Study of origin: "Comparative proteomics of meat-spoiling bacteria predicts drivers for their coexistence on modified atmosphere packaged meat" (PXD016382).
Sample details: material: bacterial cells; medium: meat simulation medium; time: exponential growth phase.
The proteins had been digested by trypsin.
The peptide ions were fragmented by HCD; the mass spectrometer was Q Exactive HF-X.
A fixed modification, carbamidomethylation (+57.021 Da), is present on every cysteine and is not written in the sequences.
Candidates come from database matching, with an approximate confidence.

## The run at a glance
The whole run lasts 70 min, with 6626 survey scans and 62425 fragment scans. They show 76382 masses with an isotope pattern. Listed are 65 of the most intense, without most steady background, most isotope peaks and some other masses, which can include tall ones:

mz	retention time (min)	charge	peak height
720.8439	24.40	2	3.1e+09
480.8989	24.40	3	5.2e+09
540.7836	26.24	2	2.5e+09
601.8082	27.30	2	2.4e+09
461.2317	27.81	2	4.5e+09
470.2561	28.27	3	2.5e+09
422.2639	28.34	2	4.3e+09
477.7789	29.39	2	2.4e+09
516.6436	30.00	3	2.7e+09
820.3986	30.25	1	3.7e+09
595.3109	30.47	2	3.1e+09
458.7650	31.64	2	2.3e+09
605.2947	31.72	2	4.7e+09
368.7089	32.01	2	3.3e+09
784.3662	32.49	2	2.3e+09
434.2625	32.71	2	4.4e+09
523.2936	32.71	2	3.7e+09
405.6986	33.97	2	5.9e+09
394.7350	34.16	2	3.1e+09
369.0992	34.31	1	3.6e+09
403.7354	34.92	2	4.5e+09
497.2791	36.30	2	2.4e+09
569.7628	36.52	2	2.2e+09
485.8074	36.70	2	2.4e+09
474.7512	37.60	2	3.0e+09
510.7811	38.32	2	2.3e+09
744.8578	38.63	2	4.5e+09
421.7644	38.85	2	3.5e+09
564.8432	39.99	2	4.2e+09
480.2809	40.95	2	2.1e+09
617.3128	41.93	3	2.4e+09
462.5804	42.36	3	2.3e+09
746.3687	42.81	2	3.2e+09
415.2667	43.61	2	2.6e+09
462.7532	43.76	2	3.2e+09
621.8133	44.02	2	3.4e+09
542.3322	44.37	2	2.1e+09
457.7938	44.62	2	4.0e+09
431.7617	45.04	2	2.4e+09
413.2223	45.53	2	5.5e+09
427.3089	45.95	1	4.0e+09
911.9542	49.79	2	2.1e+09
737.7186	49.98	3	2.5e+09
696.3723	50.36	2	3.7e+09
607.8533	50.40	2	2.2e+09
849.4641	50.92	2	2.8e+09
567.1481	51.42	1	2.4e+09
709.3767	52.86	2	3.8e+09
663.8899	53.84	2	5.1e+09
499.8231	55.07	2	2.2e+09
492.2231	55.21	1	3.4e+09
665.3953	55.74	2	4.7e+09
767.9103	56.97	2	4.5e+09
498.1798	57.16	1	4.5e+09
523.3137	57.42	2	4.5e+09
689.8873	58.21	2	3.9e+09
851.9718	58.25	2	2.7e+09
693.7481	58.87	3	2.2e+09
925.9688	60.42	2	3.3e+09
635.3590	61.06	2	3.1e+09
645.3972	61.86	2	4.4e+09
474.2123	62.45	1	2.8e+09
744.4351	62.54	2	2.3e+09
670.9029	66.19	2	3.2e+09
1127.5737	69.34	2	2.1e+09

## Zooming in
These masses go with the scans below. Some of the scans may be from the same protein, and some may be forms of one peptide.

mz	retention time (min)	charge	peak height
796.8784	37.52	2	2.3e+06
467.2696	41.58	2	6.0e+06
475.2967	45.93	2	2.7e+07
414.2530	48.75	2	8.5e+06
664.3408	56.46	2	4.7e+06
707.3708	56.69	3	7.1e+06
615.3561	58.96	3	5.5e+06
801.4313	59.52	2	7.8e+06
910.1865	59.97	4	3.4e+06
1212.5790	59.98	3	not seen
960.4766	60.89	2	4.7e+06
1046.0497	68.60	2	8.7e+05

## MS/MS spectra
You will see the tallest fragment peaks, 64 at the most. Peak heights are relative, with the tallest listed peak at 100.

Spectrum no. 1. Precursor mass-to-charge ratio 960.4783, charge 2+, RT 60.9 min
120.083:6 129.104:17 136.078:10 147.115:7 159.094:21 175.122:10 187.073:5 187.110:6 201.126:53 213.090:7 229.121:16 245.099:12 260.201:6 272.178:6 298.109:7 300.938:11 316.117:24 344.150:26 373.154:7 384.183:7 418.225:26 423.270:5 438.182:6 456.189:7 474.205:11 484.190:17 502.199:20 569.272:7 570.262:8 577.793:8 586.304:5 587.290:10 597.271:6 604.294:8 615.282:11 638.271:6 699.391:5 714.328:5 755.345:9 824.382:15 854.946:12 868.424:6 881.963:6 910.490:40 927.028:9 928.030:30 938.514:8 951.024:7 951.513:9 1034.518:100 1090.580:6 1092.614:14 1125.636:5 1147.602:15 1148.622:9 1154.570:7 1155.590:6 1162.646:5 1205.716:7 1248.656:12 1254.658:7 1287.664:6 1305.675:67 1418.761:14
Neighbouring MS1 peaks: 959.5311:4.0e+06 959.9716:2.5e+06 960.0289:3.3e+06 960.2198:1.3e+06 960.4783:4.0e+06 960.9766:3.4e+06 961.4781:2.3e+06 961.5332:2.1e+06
Putative peptide: EGEWIGTLPIGYADGWR (confidence 99%)
From: Alanine racemase (alr, A0AAW9JZ65)
Fragment assignments: 136.078 -> imm Y | 159.094 -> imm W | 175.122 -> y1 | 187.073 -> b2 | 298.109 -> b3-H2O | 316.117 -> b3 | 373.154 -> internal GEW | 418.225 -> y3 | 474.205 -> a4 | 484.190 -> b4-H2O | 502.199 -> b4 | 587.290 -> a5 | 597.271 -> b5-H2O | 604.294 -> y5 | 615.282 -> b5 | 755.345 -> b7-H2O | 824.382 -> y7 | 868.424 -> b8-H2O | 1034.518 -> y9 | 1147.602 -> y10 | 1248.656 -> y11 | 1287.664 -> y12-H2O | 1305.675 -> y12 | 1418.761 -> y13
Probable second peptide in the scan: DIDVTTSNLVDISNKEHYPFFMDPM[+15.9949]PNLYFTR, 4+, precursor 959.72. Ions: 229.121 -> b2 | 344.150 -> b3 | 586.304 -> y4 | 699.391 -> y5 | 910.490 -> y7

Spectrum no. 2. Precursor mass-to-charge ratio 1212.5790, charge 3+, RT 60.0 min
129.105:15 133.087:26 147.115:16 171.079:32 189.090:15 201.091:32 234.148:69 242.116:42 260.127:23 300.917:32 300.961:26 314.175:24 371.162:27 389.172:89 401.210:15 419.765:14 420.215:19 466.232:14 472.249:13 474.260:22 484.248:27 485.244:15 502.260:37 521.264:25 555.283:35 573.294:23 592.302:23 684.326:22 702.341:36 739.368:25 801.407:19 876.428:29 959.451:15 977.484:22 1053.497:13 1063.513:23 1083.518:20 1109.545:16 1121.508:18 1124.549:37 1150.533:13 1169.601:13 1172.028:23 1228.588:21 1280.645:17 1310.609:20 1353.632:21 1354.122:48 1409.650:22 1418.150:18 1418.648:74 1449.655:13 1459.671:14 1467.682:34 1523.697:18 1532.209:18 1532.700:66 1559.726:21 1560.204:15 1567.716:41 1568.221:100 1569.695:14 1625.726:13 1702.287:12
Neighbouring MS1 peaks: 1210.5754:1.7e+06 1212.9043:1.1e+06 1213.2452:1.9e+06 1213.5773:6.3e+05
Putative peptide: TSAELAEVESYLTHSTSFNCQGVFTHFATADSK (confidence 99%)
From: Alanine racemase (alr, A0AAW9JZ65)
Fragment assignments: 129.105 -> y1-H2O | 147.115 -> y1 | 171.079 -> b2-H2O | 189.090 -> b2 | 201.091 -> internal AE | 234.148 -> y2 | 242.116 -> b3-H2O | 260.127 -> b3 | 314.175 -> internal AEL | 371.162 -> b4-H2O | 389.172 -> b4 | 401.210 -> internal SAEL | 420.215 -> y4 | 474.260 -> a5 | 484.248 -> b5-H2O | 502.260 -> b5 | 521.264 -> y5 | 555.283 -> b6-H2O | 573.294 -> b6 | 592.302 -> y6 | 684.326 -> b7-H2O | 702.341 -> b7 | 739.368 -> y7 | 801.407 -> b8 | 876.428 -> y8 | 977.484 -> y9 | 1121.508 -> y20 2+ | 1124.549 -> y10 | 1172.028 -> y21 2+ | 1228.588 -> y22 2+ | 1280.645 -> y12 | 1353.632 -> y24 2+ | 1354.122 -> y24 2+ isotope | 1409.650 -> y25-NH3 2+ | 1418.150 -> y25 2+ | 1467.682 -> y26 2+ | 1523.697 -> y27-NH3 2+ | 1532.209 -> y27 2+ | 1567.716 -> y28 2+ | 1568.221 -> y28 2+ isotope

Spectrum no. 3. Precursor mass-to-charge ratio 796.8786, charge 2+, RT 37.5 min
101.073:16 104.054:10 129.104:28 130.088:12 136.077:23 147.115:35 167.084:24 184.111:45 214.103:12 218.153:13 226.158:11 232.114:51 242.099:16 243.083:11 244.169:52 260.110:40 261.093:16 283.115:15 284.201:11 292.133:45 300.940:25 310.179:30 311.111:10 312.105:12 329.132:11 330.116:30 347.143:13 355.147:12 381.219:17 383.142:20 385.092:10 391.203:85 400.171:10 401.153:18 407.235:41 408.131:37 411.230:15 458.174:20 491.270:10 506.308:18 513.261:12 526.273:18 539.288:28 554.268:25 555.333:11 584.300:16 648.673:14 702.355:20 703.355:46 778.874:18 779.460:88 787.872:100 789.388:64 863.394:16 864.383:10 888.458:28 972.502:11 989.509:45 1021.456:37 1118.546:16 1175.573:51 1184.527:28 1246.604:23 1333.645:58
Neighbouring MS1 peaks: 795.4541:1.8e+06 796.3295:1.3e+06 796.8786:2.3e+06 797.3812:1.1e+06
Putative peptide: QMSAGETVSYGATYK (confidence 99%)
From: Alanine racemase (alr, A0AAW9JZ65)
Fragment assignments: 101.073 -> a1 | 104.054 -> imm M | 129.104 -> y1-H2O | 130.088 -> y1-NH3 | 136.077 -> imm Y | 147.115 -> y1 | 232.114 -> a2 | 242.099 -> b2-H2O | 243.083 -> b2-NH3 | 260.110 -> b2 | 292.133 -> internal YGA | 310.179 -> y2 | 329.132 -> b3-H2O | 330.116 -> b3-NH3 | 347.143 -> b3 | 400.171 -> b4-H2O | 401.153 -> b4-NH3 | 411.230 -> y3 | 458.174 -> b5-NH3 | 539.288 -> y5 | 702.355 -> y6 | 787.872 -> prec-H2O 2+ | 789.388 -> y7 | 888.458 -> y8 | 989.509 -> y9 | 1118.546 -> y10 | 1175.573 -> y11 | 1246.604 -> y12 | 1333.645 -> y13

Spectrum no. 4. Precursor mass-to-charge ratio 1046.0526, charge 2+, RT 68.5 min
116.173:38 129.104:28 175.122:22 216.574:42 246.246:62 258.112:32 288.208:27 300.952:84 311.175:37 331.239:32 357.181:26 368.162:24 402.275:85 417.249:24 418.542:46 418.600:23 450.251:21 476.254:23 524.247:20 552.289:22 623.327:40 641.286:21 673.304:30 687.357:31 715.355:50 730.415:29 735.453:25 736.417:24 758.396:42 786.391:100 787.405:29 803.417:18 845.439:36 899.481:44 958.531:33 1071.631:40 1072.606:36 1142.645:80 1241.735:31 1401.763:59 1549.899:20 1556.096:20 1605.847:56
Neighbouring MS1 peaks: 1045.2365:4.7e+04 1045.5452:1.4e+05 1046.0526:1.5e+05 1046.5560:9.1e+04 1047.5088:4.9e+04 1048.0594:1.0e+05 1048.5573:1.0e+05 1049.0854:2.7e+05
Putative peptide: EAGVQGFCVALIDEALELR selected as M+1 (confidence 99%)
From: Alanine racemase (alr, A0AAW9JZ65)
Fragment assignments: 175.122 -> y1 | 258.112 -> b3 | 288.208 -> y2 | 357.181 -> b4 | 417.249 -> y3 | 524.247 -> b6-H2O | 730.415 -> y6 | 803.417 -> y14 2+ | 845.439 -> y7 | 958.531 -> y8 | 1071.631 -> y9 | 1142.645 -> y10 | 1241.735 -> y11 | 1401.763 -> y12 | 1605.847 -> y14

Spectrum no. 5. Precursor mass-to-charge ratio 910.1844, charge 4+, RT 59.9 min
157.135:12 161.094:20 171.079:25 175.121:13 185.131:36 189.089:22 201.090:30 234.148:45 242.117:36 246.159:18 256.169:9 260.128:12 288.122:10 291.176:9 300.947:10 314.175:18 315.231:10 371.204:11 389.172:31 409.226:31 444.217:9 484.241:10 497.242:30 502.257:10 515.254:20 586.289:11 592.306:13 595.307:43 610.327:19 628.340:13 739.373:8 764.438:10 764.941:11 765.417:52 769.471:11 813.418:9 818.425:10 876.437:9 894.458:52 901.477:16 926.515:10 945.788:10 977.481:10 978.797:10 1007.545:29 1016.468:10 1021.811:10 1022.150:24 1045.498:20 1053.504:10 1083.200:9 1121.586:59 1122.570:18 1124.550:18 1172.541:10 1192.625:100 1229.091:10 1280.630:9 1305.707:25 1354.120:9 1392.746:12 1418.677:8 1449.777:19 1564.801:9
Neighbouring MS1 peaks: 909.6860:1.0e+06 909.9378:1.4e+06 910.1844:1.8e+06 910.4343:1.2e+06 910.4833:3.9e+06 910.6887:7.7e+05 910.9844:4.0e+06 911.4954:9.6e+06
Putative peptide: TSAELAEVESYLTHSTSFN[+0.9840]CQGVFTHFATADSK selected as M+1 (confidence 40%) / TSAELAEVESYLTHSTSFNCQGVFTHFATADSK selected as M+2 (confidence 40%) / TSAELAEVESYLTHSTSFNCQ[+0.9840]GVFTHFATADSK selected as M+1 (confidence 10%)
The 1 Da shift has two readings: isotope or deamidation.
From: Alanine racemase (alr, A0AAW9JZ65)
Fragment assignments (top candidate): 161.094 -> a2 | 171.079 -> b2-H2O | 189.089 -> b2 | 234.148 -> y2 | 242.117 -> b3-H2O | 260.128 -> b3 | 288.122 -> internal SAE | 314.175 -> internal AEL | 389.172 -> b4 | 484.241 -> b5-H2O | 502.257 -> b5 | 592.306 -> y6 | 739.373 -> y7 | 876.437 -> y8 | 977.481 -> y9 | 1124.550 -> y10 | 1172.541 -> y21 2+ | 1354.120 -> y24 2+

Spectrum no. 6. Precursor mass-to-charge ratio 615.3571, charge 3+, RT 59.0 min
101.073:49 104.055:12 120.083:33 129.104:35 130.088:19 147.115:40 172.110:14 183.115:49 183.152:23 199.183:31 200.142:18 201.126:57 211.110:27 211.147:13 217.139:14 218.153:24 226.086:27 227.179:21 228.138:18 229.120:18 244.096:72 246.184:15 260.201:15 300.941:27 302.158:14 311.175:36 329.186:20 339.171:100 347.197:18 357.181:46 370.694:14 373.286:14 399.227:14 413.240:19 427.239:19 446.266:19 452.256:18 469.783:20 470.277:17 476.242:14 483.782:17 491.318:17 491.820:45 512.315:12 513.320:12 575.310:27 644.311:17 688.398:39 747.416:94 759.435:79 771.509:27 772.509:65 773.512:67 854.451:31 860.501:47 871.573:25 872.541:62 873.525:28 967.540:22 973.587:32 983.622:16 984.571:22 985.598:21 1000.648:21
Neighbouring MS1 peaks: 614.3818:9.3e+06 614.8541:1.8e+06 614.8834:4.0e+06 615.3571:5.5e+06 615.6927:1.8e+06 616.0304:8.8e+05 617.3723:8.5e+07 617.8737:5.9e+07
Putative peptide: QAGFKEPILIMGLVEAK (confidence 90%)
From: Alanine racemase (alr, A0AAW9JZ65)
Fragment assignments: 101.073 -> a1 | 104.055 -> imm M | 120.083 -> imm F | 129.104 -> y1-H2O | 130.088 -> y1-NH3 | 147.115 -> y1 | 172.110 -> a2 | 200.142 -> y2-H2O | 201.126 -> y2-NH3 | 218.153 -> y2 | 302.158 -> internal IMG | 329.186 -> y3-H2O | 347.197 -> y3 | 370.694 -> b7-H2O 2+ | 399.227 -> internal GLVE | 427.239 -> b8-H2O 2+ | 446.266 -> y4 | 483.782 -> b9-H2O 2+ | 644.311 -> b6-NH3 | 747.416 -> y7 | 854.451 -> b8-NH3 | 860.501 -> y8 | 967.540 -> b9-NH3 | 973.587 -> y9 | 984.571 -> b9

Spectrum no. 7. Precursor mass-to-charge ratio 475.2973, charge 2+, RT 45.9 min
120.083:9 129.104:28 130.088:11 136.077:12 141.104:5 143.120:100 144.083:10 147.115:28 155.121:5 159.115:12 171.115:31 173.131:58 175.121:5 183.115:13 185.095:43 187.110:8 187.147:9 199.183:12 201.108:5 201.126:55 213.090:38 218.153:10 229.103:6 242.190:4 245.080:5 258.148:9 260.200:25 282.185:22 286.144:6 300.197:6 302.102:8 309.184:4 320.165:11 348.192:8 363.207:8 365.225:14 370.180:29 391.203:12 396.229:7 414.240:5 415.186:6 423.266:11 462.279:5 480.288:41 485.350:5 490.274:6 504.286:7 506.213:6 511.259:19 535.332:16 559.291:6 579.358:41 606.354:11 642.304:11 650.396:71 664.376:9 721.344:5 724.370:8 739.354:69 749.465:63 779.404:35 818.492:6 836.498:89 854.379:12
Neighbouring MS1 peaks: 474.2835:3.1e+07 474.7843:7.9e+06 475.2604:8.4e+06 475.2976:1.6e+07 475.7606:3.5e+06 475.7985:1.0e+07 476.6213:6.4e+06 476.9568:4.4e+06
Putative peptide: ISVAVGYLK (confidence 99%)
From: Alanine racemase (alr, A0AAW9JZ65)
Fragment assignments: 129.104 -> y1-H2O | 130.088 -> y1-NH3 | 136.077 -> imm Y | 147.115 -> y1 | 159.115 -> internal SV-CO | 173.131 -> a2 | 183.115 -> b2-H2O | 187.110 -> internal SV | 201.126 -> b2 | 242.190 -> y2-H2O | 258.148 -> internal SVA | 260.200 -> y2 | 282.185 -> b3-H2O | 300.197 -> b3 | 320.165 -> internal VGY | 391.203 -> internal AVGY | 423.266 -> y3 | 462.279 -> y4-H2O | 480.288 -> y4 | 579.358 -> y5 | 650.396 -> y6 | 749.465 -> y7 | 818.492 -> y8-H2O | 836.498 -> y8
Probable second peptide in the scan: GLDEGLFAK, 2+, precursor 475.26. Ions: 171.115 -> b2 | 218.153 -> y2 | 286.144 -> b3 | 365.225 -> y3 | 415.186 -> b4 | 535.332 -> y5 | 664.376 -> y6 | 779.404 -> y7

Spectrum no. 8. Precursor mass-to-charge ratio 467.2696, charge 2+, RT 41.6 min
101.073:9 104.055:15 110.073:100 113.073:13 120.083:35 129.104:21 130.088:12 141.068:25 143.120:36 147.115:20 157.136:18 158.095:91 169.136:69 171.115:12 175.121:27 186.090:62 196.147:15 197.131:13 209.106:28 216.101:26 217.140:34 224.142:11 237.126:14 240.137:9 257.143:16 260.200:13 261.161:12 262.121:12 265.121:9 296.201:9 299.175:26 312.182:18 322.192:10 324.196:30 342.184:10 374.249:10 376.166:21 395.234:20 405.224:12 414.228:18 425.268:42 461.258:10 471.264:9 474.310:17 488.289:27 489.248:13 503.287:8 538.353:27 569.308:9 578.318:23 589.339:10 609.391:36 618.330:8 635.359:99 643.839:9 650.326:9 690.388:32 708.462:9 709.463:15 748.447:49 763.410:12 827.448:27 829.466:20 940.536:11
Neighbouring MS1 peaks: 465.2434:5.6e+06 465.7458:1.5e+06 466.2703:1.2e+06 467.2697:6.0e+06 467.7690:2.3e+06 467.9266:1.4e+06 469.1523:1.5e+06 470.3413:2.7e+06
Putative peptide: NAIFNNIK (confidence 99%)
From: Alanine racemase (alr, A0AAW9JZ65)
Fragment assignments: 120.083 -> imm F | 129.104 -> y1-H2O | 130.088 -> y1-NH3 | 147.115 -> y1 | 158.095 -> a2 | 186.090 -> b2 | 260.200 -> y2 | 299.175 -> b3 | 342.184 -> internal NNI | 376.166 -> internal FNN | 471.264 -> y4-NH3 | 488.289 -> y4 | 618.330 -> y5-NH3 | 635.359 -> y5 | 748.447 -> y6
Probable second peptide in the scan: LMSQLHTDVSLR, 3+, precursor 467.25. Ions: 175.121 -> y1 | 474.310 -> y4 | 589.339 -> y5 | 690.388 -> y6 | 827.448 -> y7 | 940.536 -> y8

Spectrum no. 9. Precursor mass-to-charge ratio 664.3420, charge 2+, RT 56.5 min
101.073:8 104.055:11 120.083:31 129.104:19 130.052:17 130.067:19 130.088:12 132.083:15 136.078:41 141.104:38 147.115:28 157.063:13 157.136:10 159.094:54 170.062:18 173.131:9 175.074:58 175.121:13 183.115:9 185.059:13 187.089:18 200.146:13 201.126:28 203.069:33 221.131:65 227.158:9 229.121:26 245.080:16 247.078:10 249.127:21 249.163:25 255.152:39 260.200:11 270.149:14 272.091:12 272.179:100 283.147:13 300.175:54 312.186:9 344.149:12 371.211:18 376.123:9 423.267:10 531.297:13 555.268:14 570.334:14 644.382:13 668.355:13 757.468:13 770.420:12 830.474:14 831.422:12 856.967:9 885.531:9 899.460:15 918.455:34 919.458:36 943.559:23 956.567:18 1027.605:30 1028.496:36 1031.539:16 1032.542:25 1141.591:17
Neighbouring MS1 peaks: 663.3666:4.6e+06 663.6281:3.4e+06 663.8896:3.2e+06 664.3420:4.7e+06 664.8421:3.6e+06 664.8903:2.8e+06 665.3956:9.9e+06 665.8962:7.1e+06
Putative peptide: WLEEAEFYLK (confidence 99%)
From: Alanine racemase (alr, A0AAW9JZ65)
Fragment assignments: 120.083 -> imm F | 129.104 -> y1-H2O | 130.088 -> y1-NH3 | 136.078 -> imm Y | 147.115 -> y1 | 159.094 -> imm W | 260.200 -> y2 | 272.179 -> a2 | 300.175 -> b2 | 423.267 -> y3 | 570.334 -> y4 | 770.420 -> y6 | 899.460 -> y7 | 1028.496 -> y8 | 1141.591 -> y9
Probable second peptide in the scan: LWAAQLINAAQK, 2+, precursor 663.89. Ions: 371.211 -> b3 | 531.297 -> y5 | 644.382 -> y6 | 757.468 -> y7 | 885.531 -> y8 | 956.567 -> y9 | 1027.605 -> y10

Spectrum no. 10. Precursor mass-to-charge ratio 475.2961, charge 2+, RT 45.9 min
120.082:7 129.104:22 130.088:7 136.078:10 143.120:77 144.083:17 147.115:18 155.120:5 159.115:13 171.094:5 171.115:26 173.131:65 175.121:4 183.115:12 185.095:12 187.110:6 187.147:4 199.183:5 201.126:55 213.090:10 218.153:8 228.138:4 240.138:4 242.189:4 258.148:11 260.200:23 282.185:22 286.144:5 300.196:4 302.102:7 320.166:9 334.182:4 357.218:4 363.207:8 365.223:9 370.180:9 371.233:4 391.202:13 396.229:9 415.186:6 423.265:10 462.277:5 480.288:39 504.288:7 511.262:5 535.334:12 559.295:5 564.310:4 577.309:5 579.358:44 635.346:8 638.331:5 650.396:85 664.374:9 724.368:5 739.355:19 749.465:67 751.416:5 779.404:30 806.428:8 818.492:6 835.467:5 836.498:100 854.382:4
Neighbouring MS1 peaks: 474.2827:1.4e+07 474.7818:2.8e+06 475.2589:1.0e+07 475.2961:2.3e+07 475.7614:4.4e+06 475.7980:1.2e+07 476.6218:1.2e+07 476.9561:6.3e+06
Same precursor as scan 7 and at about the same time. The peaks in common include that scan's y1, y2, y3, y4, y5, y6, y7 and y8.
Putative peptide: ISVAVGYLK (confidence 99%)
From: Alanine racemase (alr, A0AAW9JZ65)
Fragment assignments: 129.104 -> y1-H2O | 130.088 -> y1-NH3 | 136.078 -> imm Y | 147.115 -> y1 | 159.115 -> internal SV-CO | 173.131 -> a2 | 183.115 -> b2-H2O | 187.110 -> internal SV | 201.126 -> b2 | 228.138 -> internal AVG | 240.138 -> internal SVA-H2O | 242.189 -> y2-H2O | 258.148 -> internal SVA | 260.200 -> y2 | 282.185 -> b3-H2O | 300.196 -> b3 | 320.166 -> internal VGY | 334.182 -> internal GYL | 357.218 -> internal SVAV | 371.233 -> b4 | 391.202 -> internal AVGY | 423.265 -> y3 | 462.277 -> y4-H2O | 480.288 -> y4 | 579.358 -> y5 | 650.396 -> y6 | 749.465 -> y7 | 818.492 -> y8-H2O | 836.498 -> y8
Probable second peptide in the scan: GLDEGLFAK, 2+, precursor 475.26. Ions: 171.115 -> b2 | 218.153 -> y2 | 286.144 -> b3 | 365.223 -> y3 | 415.186 -> b4 | 535.334 -> y5 | 664.374 -> y6 | 779.404 -> y7

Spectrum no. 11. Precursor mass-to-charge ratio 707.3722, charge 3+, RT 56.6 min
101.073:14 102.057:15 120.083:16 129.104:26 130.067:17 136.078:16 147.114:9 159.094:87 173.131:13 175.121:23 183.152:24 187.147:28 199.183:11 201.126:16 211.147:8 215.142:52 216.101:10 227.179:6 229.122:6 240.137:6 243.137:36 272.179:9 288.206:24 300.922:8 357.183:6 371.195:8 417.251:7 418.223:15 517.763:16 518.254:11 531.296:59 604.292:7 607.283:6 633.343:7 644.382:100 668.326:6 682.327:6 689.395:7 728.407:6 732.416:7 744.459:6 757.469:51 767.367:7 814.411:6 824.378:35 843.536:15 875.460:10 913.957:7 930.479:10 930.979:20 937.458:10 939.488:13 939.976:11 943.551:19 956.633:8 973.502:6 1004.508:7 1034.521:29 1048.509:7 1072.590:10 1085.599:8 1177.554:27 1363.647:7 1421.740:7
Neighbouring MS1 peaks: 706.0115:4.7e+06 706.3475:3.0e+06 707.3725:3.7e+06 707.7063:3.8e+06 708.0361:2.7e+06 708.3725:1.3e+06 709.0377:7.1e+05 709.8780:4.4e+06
Putative peptide: AKEGEWIGTLPIGYADGWR selected as M+1 (confidence 90%)
From: Alanine racemase (alr, A0AAW9JZ65)
Fragment assignments: 102.057 -> imm E | 136.078 -> imm Y | 159.094 -> imm W | 175.121 -> y1 | 418.223 -> y3 | 517.763 -> y9 2+ | 604.292 -> y5 | 767.367 -> y6 | 814.411 -> b7 | 824.378 -> y7 | 937.458 -> y8 | 1034.521 -> y9

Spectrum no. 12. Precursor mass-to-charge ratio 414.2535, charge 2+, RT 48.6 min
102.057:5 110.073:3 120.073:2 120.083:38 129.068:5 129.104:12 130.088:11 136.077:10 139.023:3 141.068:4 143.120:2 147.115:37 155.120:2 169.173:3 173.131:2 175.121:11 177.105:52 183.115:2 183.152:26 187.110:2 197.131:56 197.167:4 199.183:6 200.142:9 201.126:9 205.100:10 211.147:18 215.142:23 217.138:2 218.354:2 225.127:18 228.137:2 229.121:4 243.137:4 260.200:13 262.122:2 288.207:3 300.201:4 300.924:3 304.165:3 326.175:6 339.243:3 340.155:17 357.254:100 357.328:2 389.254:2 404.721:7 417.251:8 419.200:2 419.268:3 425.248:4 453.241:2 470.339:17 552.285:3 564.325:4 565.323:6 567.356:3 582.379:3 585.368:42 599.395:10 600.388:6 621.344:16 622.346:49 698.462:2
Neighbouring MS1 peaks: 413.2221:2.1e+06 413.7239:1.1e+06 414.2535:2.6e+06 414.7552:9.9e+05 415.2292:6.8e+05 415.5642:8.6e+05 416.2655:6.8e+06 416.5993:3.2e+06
Putative peptide: ELDLPIK (confidence 98%)
From: Alanine racemase (alr, A0AAW9JZ65)
Fragment assignments: 102.057 -> a1 | 129.104 -> y1-H2O | 130.088 -> y1-NH3 | 147.115 -> y1 | 215.142 -> a2 | 225.127 -> b2-H2O | 243.137 -> b2 | 260.200 -> y2 | 326.175 -> internal DLP | 339.243 -> y3-H2O | 340.155 -> b3-H2O | 357.254 -> y3 | 453.241 -> b4-H2O | 470.339 -> y4 | 567.356 -> y5-H2O | 585.368 -> y5
Probable second peptide in the scan: GFGFIER, 2+, precursor 413.22. Ions: 175.121 -> y1 | 205.100 -> b2 | 262.122 -> b3 | 304.165 -> y2 | 417.251 -> y3 | 564.325 -> y4 | 621.344 -> y5

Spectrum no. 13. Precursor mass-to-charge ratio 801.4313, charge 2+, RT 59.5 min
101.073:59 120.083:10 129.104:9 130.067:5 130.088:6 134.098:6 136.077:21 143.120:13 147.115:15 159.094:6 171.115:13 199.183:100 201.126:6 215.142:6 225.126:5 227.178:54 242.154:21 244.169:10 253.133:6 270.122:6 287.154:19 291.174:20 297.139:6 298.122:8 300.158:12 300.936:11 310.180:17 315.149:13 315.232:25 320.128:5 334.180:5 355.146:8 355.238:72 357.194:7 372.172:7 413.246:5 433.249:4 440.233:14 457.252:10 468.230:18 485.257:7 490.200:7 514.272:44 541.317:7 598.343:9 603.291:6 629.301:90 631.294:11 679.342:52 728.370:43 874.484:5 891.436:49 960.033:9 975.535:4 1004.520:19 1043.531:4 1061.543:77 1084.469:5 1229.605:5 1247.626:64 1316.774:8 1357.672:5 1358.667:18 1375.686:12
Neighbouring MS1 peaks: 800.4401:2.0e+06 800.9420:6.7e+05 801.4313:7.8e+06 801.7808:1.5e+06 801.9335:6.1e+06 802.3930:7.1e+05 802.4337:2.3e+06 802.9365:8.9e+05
Putative peptide: none found

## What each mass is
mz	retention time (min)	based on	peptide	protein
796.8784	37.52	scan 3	QMSAGETVSYGATYK	alr
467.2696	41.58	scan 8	NAIFNNIK	alr
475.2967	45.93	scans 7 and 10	ISVAVGYLK	alr
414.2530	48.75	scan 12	ELDLPIK	alr
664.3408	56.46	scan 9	WLEEAEFYLK	alr
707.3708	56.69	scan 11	AKEGEWIGTLPIGYADGWR selected as M+1	alr
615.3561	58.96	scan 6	QAGFKEPILIMGLVEAK	alr
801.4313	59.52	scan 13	unassigned	-
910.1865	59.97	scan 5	TSAELAEVESYLTHSTSFN[+0.9840]CQGVFTHFATADSK selected as M+1 (uncertain)	alr
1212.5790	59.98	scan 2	TSAELAEVESYLTHSTSFNCQGVFTHFATADSK	alr
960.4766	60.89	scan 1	EGEWIGTLPIGYADGWR	alr
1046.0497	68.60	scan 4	EAGVQGFCVALIDEALELR selected as M+1	alr

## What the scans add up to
- Scans 1, 2, 3, 4, 5, 6, 7, 8, 9, 10, 11 and 12: 10 peptides of Alanine racemase (alr, A0AAW9JZ65). These scans cover residues 16-23, 57-92, 102-120, 148-180, 240-246 and 262-295 of its 375 residues.